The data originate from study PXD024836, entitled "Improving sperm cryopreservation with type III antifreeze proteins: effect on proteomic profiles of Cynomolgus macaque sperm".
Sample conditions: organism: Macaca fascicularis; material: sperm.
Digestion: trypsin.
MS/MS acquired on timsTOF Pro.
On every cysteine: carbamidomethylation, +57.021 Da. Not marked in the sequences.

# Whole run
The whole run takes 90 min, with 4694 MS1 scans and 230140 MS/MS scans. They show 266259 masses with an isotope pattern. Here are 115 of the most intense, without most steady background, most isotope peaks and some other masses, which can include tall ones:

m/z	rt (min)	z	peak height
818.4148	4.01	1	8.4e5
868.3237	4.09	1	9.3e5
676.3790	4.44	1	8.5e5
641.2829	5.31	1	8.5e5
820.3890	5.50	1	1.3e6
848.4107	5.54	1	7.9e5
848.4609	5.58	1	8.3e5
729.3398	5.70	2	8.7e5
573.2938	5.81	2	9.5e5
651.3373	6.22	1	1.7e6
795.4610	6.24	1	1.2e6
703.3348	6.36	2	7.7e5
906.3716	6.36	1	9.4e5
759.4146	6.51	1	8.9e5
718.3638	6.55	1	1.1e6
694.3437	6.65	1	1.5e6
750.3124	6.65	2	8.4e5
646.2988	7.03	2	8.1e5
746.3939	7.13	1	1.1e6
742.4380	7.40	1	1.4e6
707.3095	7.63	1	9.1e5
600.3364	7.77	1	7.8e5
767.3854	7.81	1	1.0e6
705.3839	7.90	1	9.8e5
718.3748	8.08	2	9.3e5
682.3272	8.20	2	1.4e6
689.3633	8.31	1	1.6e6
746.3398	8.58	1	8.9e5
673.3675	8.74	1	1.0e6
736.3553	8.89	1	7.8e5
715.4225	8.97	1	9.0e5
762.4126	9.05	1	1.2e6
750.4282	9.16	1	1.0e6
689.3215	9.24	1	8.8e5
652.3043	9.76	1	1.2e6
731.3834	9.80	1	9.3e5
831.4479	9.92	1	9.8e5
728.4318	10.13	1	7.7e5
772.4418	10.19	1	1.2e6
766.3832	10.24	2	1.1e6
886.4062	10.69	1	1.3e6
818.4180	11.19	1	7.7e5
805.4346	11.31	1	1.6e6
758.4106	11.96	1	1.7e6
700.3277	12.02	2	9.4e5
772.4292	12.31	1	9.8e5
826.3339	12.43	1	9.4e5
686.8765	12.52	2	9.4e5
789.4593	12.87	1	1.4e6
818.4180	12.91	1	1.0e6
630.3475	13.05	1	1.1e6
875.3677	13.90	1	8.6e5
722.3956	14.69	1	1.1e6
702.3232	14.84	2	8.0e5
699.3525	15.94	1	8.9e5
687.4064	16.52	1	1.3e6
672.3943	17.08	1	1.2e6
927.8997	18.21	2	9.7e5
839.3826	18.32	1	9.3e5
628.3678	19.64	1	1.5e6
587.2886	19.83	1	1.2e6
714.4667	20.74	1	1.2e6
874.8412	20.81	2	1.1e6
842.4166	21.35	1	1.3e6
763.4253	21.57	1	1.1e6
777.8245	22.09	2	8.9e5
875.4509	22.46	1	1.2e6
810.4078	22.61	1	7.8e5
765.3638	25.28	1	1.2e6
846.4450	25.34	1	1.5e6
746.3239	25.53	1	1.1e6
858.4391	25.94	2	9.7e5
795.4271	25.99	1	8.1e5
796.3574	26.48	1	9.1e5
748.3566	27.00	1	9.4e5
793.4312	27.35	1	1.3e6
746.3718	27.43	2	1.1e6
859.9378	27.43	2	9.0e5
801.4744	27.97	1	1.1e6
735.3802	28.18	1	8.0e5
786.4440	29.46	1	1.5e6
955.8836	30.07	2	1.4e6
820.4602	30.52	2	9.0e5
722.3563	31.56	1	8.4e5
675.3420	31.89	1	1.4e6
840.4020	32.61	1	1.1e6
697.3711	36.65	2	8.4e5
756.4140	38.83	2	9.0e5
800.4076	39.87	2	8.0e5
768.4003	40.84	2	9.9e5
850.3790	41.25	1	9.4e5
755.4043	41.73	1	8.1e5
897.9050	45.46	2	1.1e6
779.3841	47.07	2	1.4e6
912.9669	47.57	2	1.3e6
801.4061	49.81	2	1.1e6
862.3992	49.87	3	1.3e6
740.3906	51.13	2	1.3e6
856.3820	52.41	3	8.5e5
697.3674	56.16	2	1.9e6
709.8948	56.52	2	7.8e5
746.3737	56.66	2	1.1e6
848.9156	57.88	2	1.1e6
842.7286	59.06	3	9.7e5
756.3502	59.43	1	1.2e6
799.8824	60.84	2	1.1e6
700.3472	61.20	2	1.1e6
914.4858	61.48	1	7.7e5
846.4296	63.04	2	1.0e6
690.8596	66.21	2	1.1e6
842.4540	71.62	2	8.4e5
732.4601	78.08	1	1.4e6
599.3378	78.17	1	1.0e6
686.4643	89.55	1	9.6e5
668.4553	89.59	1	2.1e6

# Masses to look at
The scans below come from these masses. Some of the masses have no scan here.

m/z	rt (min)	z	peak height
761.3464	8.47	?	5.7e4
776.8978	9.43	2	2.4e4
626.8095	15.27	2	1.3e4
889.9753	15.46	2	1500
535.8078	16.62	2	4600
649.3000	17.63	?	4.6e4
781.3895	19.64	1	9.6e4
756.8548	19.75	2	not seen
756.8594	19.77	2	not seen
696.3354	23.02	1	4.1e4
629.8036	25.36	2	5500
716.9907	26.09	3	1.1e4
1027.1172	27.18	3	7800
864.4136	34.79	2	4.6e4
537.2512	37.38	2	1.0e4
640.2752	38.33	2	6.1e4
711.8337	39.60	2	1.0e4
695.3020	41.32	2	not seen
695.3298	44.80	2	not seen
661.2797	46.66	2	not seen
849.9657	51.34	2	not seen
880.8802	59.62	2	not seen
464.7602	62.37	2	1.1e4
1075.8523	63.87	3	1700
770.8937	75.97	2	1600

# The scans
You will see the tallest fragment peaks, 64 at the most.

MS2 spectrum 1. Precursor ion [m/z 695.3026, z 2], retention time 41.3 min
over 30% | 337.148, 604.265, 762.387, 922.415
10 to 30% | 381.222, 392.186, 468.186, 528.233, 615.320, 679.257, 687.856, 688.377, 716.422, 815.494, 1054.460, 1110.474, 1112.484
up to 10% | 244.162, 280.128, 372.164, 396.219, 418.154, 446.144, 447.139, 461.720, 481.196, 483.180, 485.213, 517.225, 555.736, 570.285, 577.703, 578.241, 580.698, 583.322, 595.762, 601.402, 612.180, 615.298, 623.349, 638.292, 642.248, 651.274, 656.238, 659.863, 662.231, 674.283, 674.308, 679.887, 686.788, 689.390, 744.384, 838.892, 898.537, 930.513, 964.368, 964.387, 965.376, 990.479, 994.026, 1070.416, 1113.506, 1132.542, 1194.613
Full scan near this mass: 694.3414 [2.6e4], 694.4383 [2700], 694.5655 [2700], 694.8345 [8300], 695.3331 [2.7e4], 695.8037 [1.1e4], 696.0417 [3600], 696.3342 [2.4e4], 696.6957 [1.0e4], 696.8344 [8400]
Assignments:
244.16	y(2)
381.22	y(3)
615.32	y(5)
762.39	y(6)
922.42	y(7)
1110.47	y(9)
555.74	y(9)²⁺
604.27	y(10)²⁺
280.13	b(3)
337.15	b(4)
468.19	b(5)
744.38	y(6)-H2O
686.79	p-NH3²⁺
372.16	SFH internal
Match: [-17.0265]-QAPGMCFSFHPK
How sure: 0.99

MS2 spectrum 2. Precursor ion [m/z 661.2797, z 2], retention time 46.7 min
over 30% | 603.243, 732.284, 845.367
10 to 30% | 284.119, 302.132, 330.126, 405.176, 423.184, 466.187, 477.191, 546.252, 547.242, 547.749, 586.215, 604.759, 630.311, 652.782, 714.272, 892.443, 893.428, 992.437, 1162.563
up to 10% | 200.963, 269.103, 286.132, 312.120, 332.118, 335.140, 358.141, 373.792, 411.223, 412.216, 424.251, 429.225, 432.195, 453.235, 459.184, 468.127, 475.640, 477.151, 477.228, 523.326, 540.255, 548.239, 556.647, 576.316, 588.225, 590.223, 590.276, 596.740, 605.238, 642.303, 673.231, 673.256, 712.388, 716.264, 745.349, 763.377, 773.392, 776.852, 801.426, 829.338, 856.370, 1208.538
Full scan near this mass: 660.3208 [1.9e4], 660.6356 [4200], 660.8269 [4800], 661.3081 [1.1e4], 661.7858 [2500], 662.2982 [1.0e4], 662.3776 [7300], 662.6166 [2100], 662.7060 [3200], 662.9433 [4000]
Assignments:
335.14	y(2)
466.19	y(3)
603.24	y(4)
732.28	y(5)
845.37	y(6)
423.18	y(6)²⁺
992.44	y(7)
547.24	y(8)²⁺
604.76	y(9)²⁺
330.13	b(3)
477.19	b(4)
590.28	b(5)
856.37	b(7)
586.22	y(4)-NH3
714.27	y(5)-H2O
312.12	b(3)-H2O
459.18	b(4)-H2O
302.13	a(3)
269.10	HM internal
477.23	DTFL internal
547.75	y(8)²⁺ isotope
Match: [+42.0106]-ADTFLEHMCR
How sure: 0.99

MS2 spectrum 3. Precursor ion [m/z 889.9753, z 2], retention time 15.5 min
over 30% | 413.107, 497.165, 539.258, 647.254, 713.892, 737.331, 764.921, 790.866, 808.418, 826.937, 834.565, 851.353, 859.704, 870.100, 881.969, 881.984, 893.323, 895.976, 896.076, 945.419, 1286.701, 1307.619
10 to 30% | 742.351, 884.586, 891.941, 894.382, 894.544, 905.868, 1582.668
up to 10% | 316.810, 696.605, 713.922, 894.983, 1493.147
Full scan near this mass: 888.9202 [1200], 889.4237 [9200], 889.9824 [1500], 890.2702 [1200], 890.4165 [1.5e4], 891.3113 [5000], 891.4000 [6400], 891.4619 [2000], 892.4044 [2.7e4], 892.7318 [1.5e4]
Assignments: no assignments
Match: not identified

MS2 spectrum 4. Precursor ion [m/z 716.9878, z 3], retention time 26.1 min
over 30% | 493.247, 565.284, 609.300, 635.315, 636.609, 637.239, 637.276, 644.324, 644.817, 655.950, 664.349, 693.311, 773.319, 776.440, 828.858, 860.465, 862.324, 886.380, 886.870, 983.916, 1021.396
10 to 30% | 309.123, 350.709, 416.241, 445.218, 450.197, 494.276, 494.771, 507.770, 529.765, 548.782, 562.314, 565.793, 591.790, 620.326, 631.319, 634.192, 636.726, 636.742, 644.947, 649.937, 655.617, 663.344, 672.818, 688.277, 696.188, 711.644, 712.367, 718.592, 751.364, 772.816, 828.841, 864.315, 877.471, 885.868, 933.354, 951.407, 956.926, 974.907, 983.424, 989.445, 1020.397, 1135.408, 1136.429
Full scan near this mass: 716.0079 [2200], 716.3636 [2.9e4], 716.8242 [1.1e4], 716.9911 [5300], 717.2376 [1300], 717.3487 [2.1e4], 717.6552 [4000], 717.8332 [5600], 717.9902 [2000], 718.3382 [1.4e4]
Assignments:
862.32	y(6)
933.35	y(7)
1020.40	y(8)
1135.41	y(9)
636.74	y(10)²⁺
828.86	y(14)²⁺
885.87	y(15)²⁺
636.61	y(16)³⁺
655.62	y(17)³⁺
693.31	y(18)³⁺
493.25	b(5)
663.34	b(7)
776.44	b(8)
877.47	b(9)
507.77	b(10)²⁺
565.28	b(11)²⁺
644.32	b(13)²⁺
672.82	b(14)²⁺
860.47	b(9)-NH3
635.32	b(13)-H2O²⁺
655.95	y(17)³⁺ isotope
1021.40	y(8) isotope
Match: ALGHNLGLTHDSAGCYCFR
How sure: 0.90

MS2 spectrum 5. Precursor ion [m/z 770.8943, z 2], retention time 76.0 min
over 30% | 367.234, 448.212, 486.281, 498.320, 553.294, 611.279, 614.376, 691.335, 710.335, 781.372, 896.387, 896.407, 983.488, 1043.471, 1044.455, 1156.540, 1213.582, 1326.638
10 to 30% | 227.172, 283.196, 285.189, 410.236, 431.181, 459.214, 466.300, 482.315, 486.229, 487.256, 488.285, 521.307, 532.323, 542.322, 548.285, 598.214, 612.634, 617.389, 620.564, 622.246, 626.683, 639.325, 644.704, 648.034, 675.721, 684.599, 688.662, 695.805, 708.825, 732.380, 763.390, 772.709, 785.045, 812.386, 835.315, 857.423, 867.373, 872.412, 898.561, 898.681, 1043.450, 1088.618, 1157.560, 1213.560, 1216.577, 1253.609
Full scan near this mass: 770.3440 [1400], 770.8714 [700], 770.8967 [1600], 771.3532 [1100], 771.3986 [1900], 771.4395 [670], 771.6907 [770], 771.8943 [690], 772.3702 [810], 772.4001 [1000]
Assignments:
448.21	y(4)
611.28	y(5)
710.34	y(6)
781.37	y(7)
896.41	y(8)
1043.47	y(9)
1156.54	y(10)
1213.58	y(11)
1326.64	y(12)
498.32	b(5)
431.18	y(4)-NH3
367.23	b(4)-H2O
Match: TLLGLFDAVYASDR
How sure: 0.99

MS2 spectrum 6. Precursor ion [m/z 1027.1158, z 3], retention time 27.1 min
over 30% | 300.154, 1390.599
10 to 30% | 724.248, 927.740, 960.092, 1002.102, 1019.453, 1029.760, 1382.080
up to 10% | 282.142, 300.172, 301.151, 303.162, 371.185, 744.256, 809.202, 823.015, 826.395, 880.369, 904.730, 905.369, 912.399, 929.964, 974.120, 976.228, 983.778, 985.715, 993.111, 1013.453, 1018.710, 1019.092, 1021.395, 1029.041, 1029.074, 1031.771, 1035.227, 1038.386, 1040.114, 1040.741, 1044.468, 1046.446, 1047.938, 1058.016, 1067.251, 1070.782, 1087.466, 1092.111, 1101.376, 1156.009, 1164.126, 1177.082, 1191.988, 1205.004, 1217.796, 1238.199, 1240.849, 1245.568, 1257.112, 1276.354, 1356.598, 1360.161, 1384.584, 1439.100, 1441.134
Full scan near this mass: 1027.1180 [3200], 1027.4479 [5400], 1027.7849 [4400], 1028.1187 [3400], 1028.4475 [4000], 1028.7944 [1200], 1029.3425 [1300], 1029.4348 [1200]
Assignments:
300.15	y(3)
1019.45	b(18)²⁺
1390.60	b(26)²⁺
282.14	y(3)-H2O
1382.08	b(26)-NH3²⁺
Match: SLIEQEAAYEPTHHESSQPSACQAGAPPS
How sure: 0.60

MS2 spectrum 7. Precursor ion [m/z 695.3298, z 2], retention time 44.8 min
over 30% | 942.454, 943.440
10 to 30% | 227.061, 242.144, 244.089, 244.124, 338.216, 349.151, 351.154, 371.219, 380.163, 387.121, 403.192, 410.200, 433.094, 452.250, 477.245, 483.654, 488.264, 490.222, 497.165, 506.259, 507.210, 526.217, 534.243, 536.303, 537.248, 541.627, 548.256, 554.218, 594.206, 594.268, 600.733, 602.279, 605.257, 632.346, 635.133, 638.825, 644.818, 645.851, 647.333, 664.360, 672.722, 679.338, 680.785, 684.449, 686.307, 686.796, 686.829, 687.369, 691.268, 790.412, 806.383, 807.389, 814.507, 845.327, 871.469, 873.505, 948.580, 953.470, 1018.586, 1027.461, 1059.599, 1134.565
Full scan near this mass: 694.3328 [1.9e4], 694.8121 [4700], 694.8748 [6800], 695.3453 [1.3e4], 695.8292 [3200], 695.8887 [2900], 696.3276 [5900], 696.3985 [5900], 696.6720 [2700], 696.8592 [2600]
Assignments:
536.30	y(4)
664.36	y(5)
942.45	y(7)
349.15	b(3)
647.33	y(5)-NH3
686.83	p-NH3²⁺
Match: SNFVYDQFIEK
How sure: 0.70

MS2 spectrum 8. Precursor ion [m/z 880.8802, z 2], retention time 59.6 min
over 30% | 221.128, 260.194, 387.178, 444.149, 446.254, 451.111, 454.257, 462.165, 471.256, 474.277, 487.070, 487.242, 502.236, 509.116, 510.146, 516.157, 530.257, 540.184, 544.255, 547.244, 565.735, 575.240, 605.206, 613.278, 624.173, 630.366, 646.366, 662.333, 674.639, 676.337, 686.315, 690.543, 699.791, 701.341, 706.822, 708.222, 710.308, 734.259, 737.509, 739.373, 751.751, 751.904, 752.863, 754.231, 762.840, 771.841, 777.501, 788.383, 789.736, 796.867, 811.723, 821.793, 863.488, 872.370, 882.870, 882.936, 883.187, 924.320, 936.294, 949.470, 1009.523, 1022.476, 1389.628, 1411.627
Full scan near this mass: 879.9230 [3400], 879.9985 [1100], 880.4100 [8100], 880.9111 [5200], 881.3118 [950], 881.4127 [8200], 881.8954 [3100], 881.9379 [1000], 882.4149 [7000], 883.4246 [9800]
Assignments:
446.25	y(4)
646.37	y(6)
1411.63	y(12)
771.84	y(13)²⁺
510.15	b(4)
762.84	y(13)-H2O²⁺
872.37	p-NH3²⁺
Match: SMMCNEQAYSLAVEK
How sure: 0.30
Runners-up: SMMCNEQAYSIAVEK (prob. 0.30)

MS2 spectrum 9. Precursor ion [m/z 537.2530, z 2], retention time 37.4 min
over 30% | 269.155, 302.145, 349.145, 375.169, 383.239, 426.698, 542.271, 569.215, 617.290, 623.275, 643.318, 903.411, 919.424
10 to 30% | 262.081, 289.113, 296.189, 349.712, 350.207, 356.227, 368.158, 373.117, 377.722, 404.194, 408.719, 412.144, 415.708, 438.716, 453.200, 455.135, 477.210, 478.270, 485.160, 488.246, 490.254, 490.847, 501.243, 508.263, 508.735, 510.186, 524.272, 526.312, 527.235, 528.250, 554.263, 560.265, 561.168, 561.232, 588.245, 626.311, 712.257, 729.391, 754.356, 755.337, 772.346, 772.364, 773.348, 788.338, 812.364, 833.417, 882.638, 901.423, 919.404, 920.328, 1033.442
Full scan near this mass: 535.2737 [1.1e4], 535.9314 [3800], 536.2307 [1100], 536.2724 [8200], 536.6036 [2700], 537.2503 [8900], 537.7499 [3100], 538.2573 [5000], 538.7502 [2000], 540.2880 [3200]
Assignments:
269.16	y(2)
542.27	y(4)
643.32	y(5)
772.36	y(6)
919.42	y(7)
508.74	y(8)²⁺
302.15	b(3)
754.36	y(6)-H2O
901.42	y(7)-H2O
528.25	p-H2O²⁺
375.17	TCL internal
488.25	TCLL internal
Match: GPFETCLLH
How sure: 0.99

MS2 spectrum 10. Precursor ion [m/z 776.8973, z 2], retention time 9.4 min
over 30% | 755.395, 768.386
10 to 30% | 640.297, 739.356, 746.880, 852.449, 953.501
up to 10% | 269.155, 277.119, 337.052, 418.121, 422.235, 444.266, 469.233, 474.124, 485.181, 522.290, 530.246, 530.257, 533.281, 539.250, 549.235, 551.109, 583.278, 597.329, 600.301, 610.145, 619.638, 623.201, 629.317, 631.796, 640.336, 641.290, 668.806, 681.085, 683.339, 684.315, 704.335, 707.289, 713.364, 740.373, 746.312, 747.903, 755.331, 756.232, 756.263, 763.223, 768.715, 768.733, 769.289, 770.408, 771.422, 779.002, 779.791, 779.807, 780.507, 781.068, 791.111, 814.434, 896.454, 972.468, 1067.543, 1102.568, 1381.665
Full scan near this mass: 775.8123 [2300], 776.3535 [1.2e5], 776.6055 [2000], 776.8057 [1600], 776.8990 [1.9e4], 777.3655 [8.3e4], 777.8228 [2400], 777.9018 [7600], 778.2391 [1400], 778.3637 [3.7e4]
Assignments:
539.25	y(4)
640.30	y(5)
739.36	y(6)
852.45	y(7)
953.50	y(8)
1067.54	y(9)
600.30	b(5)
814.43	b(7)
469.23	b(4)-NH3
583.28	b(5)-NH3
683.34	b(6)-H2O
684.32	b(6)-NH3
768.39	p-NH3²⁺
Match: K[+43.0058]GEKNTIVTSYNR
How sure: 0.70
Runners-up: KGEK[+43.0058]NTIVTSYNR (prob. 0.20)

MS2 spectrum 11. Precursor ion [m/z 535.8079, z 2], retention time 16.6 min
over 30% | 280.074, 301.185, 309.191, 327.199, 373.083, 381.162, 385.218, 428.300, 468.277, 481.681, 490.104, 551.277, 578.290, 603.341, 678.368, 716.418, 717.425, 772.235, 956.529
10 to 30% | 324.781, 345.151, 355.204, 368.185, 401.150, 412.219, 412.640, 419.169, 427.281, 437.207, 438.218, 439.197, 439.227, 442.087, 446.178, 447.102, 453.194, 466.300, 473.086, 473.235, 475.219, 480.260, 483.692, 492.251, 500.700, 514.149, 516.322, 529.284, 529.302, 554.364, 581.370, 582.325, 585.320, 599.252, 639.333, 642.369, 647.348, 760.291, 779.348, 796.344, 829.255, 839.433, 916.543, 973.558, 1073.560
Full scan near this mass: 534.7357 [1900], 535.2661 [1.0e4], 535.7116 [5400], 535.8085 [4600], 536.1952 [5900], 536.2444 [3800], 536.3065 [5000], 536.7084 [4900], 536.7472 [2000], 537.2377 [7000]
Assignments:
603.34	y(5)
716.42	y(6)
916.54	y(8)
973.56	y(9)
355.20	b(4)
468.28	b(5)
581.37	b(6)
385.22	y(3)-H2O
473.24	y(4)-NH3
585.32	y(5)-H2O
956.53	y(9)-NH3
327.20	a(4)
Match: PGSLLLSQQK
How sure: 0.95

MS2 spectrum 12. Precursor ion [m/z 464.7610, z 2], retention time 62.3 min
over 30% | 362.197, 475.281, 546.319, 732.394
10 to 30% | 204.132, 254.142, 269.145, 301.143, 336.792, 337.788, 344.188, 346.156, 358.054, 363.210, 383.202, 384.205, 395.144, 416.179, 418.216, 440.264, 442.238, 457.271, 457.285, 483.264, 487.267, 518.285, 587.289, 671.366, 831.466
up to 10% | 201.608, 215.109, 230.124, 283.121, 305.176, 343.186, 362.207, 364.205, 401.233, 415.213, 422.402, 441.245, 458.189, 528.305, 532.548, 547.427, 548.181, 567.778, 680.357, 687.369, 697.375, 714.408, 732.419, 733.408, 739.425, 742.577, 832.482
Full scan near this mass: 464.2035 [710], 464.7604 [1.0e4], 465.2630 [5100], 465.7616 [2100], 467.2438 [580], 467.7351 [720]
Assignments:
204.13	y(2)
305.18	y(3)
362.20	y(4)
475.28	y(5)
546.32	y(6)
732.39	y(7)
831.47	y(8)
383.20	b(3)
344.19	y(4)-H2O
457.27	y(5)-H2O
528.31	y(6)-H2O
Match: PVWAIGTGK
How sure: 0.99

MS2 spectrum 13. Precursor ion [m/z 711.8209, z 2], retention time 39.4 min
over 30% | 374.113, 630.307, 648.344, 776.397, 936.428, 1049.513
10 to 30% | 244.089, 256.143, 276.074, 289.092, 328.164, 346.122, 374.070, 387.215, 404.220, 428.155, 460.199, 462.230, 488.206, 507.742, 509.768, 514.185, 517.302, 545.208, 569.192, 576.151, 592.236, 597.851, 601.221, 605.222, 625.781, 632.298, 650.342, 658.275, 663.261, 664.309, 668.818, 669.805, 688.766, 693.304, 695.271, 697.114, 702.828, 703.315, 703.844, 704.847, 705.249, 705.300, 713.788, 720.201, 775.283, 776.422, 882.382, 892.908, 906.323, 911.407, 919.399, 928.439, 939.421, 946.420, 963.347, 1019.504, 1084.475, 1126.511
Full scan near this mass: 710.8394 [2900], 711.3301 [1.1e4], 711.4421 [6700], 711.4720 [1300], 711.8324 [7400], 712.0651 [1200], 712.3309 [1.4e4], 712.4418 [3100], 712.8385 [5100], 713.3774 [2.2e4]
Assignments:
404.22	y(3)
517.30	y(4)
648.34	y(5)
776.40	y(6)
936.43	y(7)
1049.51	y(8)
374.11	b(3)
775.28	b(6)
906.32	b(7)
919.40	y(7)-NH3
460.20	y(7)-NH3²⁺
346.12	a(3)
289.09	CQ internal
Match: DEELCQMLTQR
How sure: 0.90

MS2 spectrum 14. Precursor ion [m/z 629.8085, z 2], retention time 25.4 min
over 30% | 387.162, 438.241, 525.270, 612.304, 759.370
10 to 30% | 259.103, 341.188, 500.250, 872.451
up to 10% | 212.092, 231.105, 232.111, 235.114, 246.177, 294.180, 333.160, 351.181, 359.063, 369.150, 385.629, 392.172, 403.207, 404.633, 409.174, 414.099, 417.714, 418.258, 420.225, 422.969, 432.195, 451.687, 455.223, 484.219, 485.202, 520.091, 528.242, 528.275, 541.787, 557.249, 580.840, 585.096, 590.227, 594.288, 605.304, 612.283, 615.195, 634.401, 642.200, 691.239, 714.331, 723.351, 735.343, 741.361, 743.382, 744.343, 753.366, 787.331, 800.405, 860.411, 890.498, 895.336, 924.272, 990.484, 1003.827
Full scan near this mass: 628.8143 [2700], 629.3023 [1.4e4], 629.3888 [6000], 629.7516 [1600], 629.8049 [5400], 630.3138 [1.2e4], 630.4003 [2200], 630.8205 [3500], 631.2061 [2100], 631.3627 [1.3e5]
Assignments:
341.19	y(3)
438.24	y(4)
525.27	y(5)
612.30	y(6)
759.37	y(7)
872.45	y(8)
259.10	b(2)
387.16	b(3)
500.25	b(4)
528.24	b(9)²⁺
594.29	y(6)-H2O
741.36	y(7)-H2O
369.15	b(3)-H2O
231.11	a(2)
235.11	PH internal
Match: [-18.0106]-EFQLFSSPHGK
How sure: 0.75

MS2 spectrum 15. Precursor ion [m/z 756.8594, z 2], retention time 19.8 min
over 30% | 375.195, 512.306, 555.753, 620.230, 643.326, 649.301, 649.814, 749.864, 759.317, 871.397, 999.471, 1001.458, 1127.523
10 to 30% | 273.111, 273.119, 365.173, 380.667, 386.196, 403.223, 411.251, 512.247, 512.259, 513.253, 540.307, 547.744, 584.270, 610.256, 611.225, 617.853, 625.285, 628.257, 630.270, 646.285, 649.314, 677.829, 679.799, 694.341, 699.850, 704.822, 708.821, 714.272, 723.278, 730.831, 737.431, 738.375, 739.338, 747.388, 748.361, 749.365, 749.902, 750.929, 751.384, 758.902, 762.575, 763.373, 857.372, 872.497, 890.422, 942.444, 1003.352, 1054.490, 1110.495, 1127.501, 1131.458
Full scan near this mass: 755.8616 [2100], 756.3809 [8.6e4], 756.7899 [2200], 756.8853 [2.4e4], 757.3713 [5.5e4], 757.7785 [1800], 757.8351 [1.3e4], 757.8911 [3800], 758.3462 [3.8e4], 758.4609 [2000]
Assignments:
375.20	y(3)
512.26	y(4)
871.40	y(7)
999.47	y(8)
1127.52	y(9)
649.31	y(11)²⁺
273.12	b(3)
386.20	b(4)
1001.46	b(9)
610.26	y(5)-NH3
1110.50	y(9)-NH3
555.75	y(9)-NH3²⁺
704.82	y(12)-NH3²⁺
625.29	b(6)-NH3
738.38	b(7)-NH3
748.36	p-NH3²⁺
Match: SQGLQQIMDHEAR
How sure: 0.99

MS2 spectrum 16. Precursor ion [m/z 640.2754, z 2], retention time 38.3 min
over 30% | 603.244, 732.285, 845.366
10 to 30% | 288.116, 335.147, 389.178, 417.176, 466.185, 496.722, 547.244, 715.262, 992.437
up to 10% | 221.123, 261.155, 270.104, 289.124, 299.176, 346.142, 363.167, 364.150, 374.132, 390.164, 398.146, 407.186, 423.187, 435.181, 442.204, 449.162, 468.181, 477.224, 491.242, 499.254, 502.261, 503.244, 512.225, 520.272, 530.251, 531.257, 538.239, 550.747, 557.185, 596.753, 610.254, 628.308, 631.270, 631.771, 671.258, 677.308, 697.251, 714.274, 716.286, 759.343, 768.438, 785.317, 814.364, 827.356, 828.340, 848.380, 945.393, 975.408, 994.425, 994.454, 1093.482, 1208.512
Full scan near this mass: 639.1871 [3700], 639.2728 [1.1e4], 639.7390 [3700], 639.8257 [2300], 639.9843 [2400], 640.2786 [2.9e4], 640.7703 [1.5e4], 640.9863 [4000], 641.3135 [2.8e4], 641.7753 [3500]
Compared with scan 2, the neutral mass is about 42.01 Da lighter. Recurring here: that scan's y(2), y(3), y(4), y(5), y(6), y(6)²⁺, y(7) and y(8)²⁺. Shifted by that mass: scan 2's b(3) to 288.12, b(4) to 435.18, b(7) to 814.36.
Assignments:
335.15	y(2)
466.19	y(3)
603.24	y(4)
732.29	y(5)
845.37	y(6)
423.19	y(6)²⁺
992.44	y(7)
496.72	y(7)²⁺
1093.48	y(8)
547.24	y(8)²⁺
1208.51	y(9)
288.12	b(3)
435.18	b(4)
677.31	b(6)
814.36	b(7)
449.16	y(3)-NH3
714.27	y(5)-H2O
715.26	y(5)-NH3
827.36	y(6)-H2O
828.34	y(6)-NH3
975.41	y(7)-NH3
538.24	y(8)-H2O²⁺
270.10	b(3)-H2O
417.18	b(4)-H2O
530.25	b(5)-H2O
407.19	a(4)
631.27	p-H2O²⁺
261.16	FL internal
364.15	DTF internal
398.15	EHM internal
491.24	TFLE internal
Match: ADTFLEHMCR
How sure: 0.99

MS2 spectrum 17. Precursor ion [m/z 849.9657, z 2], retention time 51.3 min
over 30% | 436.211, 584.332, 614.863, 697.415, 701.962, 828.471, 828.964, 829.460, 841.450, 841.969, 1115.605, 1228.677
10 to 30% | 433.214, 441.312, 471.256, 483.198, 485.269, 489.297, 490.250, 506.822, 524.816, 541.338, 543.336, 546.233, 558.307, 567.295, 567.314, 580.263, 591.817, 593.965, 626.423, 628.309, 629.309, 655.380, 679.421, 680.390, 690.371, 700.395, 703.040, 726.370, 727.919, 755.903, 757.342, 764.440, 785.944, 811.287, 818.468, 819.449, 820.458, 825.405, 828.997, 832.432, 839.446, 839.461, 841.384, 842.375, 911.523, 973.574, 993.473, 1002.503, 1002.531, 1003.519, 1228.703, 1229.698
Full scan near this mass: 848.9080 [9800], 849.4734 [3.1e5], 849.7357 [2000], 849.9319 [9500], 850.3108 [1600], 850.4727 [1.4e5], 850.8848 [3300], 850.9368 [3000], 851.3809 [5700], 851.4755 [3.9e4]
Assignments:
490.25	y(4)
726.37	y(6)
839.46	y(7)
1002.53	y(8)
1115.61	y(9)
558.31	y(9)²⁺
1228.70	y(10)
700.40	y(11)²⁺
471.26	b(4)
584.33	b(5)
697.42	b(6)
973.57	b(8)
567.31	b(5)-NH3
679.42	b(6)-H2O
680.39	b(6)-NH3
841.45	p-NH3²⁺
1229.70	y(10) isotope
Match: EVAK[+43.0058]IIYIVHDEVK
How sure: 0.35

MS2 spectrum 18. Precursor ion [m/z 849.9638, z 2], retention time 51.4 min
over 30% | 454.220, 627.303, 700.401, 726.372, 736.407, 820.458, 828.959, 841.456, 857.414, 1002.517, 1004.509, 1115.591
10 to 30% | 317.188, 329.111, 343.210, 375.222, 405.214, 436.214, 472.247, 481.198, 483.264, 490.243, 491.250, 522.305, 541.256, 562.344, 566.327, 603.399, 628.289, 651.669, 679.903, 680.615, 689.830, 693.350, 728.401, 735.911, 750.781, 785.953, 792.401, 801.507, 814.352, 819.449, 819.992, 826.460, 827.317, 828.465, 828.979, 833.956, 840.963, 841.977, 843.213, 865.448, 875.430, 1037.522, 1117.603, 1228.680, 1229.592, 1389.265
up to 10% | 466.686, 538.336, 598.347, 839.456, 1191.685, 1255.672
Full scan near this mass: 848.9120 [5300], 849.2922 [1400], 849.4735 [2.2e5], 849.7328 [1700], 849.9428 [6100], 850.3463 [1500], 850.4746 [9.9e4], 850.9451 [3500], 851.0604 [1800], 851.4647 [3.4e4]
Assignments:
375.22	y(3)
490.24	y(4)
627.30	y(5)
726.37	y(6)
839.46	y(7)
1002.52	y(8)
1115.59	y(9)
1228.68	y(10)
700.40	y(11)²⁺
735.91	y(12)²⁺
454.22	b(4)-NH3
566.33	b(5)-H2O
1191.69	b(10)-H2O
840.96	p-H2O²⁺
841.46	p-NH3²⁺
481.20	VHDE internal
Match: EVAK[+43.0058]IIYIVHDEVK
How sure: 0.90

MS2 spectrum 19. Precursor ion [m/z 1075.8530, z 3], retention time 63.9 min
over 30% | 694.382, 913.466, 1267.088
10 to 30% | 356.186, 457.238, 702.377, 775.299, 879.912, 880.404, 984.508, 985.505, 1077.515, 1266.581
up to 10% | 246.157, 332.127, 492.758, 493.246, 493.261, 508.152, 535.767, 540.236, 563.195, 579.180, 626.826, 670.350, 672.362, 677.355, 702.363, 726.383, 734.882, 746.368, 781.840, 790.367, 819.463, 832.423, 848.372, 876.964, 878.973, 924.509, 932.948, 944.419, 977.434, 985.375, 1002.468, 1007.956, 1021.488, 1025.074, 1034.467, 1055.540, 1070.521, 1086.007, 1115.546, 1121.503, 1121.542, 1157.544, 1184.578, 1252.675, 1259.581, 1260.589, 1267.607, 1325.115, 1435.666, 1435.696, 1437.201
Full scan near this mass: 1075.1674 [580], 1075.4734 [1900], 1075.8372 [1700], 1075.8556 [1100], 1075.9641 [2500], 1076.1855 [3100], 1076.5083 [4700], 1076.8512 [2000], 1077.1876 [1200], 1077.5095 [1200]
Assignments:
702.38	y(6)
913.47	y(8)
457.24	y(8)²⁺
984.51	y(9)
492.76	y(9)²⁺
1055.54	y(10)
1184.58	y(11)
781.84	y(14)²⁺
879.91	y(16)²⁺
1266.58	y(24)²⁺
1435.70	y(27)²⁺
356.19	b(4)
694.38	b(7)
1252.68	b(13)
1070.52	y(20)-H2O²⁺
677.36	b(7)-NH3
332.13	MEA internal
508.15	SCME internal
493.26	y(9)²⁺ isotope
Match: GGIQPQIPGGYALSQPVSCMEAAPNPTESLR
How sure: 0.90

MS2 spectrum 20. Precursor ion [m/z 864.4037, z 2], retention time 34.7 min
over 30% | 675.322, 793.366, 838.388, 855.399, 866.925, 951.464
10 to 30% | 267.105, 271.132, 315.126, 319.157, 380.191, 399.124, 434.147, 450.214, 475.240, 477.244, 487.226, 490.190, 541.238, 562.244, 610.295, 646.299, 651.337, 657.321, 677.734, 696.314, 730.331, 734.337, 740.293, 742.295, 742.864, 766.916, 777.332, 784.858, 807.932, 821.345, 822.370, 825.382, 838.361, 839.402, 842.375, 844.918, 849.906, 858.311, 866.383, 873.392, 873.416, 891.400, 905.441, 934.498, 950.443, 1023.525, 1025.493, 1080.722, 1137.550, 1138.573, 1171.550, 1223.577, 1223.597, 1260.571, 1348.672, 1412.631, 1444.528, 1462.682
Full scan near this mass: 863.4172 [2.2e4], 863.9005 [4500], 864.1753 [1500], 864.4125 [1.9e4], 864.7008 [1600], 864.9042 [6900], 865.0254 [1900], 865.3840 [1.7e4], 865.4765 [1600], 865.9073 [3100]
Assignments:
319.16	y(3)
562.24	y(5)
675.32	y(6)
838.39	y(7)
951.46	y(8)
1223.60	y(11)
793.37	y(14)²⁺
271.13	b(3)
777.33	b(8)
657.32	y(6)-H2O
821.35	y(7)-NH3
784.86	y(14)-NH3²⁺
487.23	b(5)-H2O
873.42	b(9)-NH3
855.40	p-H2O²⁺
Match: AAQSFSNALYLQDGDK
How sure: 0.90

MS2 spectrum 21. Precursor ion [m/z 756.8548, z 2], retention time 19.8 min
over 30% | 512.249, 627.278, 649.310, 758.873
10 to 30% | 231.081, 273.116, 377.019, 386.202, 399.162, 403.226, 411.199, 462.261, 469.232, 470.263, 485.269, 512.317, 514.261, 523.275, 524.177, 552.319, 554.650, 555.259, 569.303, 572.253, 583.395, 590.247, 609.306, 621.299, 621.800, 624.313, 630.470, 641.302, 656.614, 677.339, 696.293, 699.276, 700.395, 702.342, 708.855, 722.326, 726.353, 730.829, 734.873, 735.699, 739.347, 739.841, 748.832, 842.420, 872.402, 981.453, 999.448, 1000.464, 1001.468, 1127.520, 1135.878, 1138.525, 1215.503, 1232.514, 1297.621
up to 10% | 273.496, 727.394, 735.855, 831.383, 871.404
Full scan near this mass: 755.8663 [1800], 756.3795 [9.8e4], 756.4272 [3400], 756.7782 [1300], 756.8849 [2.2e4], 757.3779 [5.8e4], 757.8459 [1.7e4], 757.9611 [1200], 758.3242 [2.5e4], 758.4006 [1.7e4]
The same precursor as scan 15 and at about the same time. Recurring here: that scan's b(3), b(4), b(9), y(4), y(7), y(8), y(9) and y(11)²⁺.
Assignments:
512.25	y(4)
627.28	y(5)
871.40	y(7)
999.45	y(8)
1127.52	y(9)
1297.62	y(11)
649.31	y(11)²⁺
273.12	b(3)
386.20	b(4)
514.26	b(5)
1001.47	b(9)
1138.53	b(10)
981.45	y(8)-H2O
555.26	y(9)-H2O²⁺
624.31	b(6)-H2O
872.40	y(7) isotope
Match: SQGLQQIMDHEAR
How sure: 0.99

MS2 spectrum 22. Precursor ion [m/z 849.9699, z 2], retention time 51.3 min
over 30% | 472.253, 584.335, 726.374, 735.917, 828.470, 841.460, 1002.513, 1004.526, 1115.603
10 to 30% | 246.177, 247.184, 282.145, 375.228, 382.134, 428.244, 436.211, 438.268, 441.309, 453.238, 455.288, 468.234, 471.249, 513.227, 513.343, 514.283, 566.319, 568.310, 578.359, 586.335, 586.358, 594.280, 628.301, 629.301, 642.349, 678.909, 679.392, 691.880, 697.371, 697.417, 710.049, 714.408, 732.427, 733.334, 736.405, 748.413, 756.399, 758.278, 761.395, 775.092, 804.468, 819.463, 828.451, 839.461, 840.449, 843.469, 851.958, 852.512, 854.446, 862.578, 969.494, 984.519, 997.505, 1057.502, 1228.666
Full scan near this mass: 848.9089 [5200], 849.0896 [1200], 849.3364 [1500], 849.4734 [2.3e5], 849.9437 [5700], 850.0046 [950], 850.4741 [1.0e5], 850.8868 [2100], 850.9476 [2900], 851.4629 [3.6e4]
The same precursor as scan 18 and at about the same time. Shared peaks include that scan's y(3), y(6), y(7), y(8), y(9), y(10) and y(12)²⁺.
Assignments:
246.18	y(2)
375.23	y(3)
726.37	y(6)
839.46	y(7)
1002.51	y(8)
1115.60	y(9)
1228.67	y(10)
735.92	y(12)²⁺
471.25	b(4)
584.34	b(5)
697.42	b(6)
984.52	y(8)-H2O
691.88	y(11)-NH3²⁺
282.15	b(3)-H2O
453.24	b(4)-H2O
566.32	b(5)-H2O
843.47	b(7)-NH3
841.46	p-NH3²⁺
382.13	HDE internal
Match: EVAK[+43.0058]IIYIVHDEVK
How sure: 0.90

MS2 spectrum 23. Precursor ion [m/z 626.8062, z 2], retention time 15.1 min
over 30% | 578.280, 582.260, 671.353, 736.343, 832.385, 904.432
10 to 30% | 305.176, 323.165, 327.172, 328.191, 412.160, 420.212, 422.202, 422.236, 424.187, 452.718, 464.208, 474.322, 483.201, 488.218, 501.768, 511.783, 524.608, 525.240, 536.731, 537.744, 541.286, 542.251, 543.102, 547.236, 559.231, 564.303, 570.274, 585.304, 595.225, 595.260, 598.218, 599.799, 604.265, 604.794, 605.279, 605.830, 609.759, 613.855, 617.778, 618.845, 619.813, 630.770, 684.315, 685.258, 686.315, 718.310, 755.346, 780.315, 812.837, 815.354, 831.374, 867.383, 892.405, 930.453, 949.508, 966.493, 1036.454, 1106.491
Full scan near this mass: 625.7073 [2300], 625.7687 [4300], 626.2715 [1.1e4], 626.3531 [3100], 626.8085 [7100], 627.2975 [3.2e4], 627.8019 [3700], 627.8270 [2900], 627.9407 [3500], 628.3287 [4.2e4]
Assignments:
671.35	y(7)
831.37	y(8)
930.45	y(9)
578.28	y(11)²⁺
323.17	b(3)
422.24	b(4)
582.26	b(5)
736.34	b(7)
904.43	b(9)
1106.49	b(11)
412.16	CPGP internal
525.24	PGPAMA internal
Match: PPQVCPGPAMAK
How sure: 0.99

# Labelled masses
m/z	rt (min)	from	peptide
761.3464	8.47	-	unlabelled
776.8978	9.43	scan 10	K[+43.0058]GEKNTIVTSYNR (site uncertain)
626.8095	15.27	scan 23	PPQVCPGPAMAK
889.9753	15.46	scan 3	unlabelled
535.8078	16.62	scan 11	PGSLLLSQQK
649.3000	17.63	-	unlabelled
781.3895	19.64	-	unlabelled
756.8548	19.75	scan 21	SQGLQQIMDHEAR
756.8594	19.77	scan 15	SQGLQQIMDHEAR
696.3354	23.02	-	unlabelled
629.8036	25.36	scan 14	[-18.0106]-EFQLFSSPHGK (uncertain)
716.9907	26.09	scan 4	ALGHNLGLTHDSAGCYCFR
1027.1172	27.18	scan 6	SLIEQEAAYEPTHHESSQPSACQAGAPPS (uncertain)
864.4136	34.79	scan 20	AAQSFSNALYLQDGDK
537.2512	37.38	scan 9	GPFETCLLH
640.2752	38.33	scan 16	ADTFLEHMCR
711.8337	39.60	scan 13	DEELCQMLTQR
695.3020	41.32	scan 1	[-17.0265]-QAPGMCFSFHPK
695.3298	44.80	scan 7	SNFVYDQFIEK (uncertain)
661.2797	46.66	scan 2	[+42.0106]-ADTFLEHMCR
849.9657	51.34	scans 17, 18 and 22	EVAK[+43.0058]IIYIVHDEVK
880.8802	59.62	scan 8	SMMCNEQAYSLAVEK (only a guess)
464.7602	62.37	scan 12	PVWAIGTGK
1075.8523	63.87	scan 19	GGIQPQIPGGYALSQPVSCMEAAPNPTESLR
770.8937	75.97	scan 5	TLLGLFDAVYASDR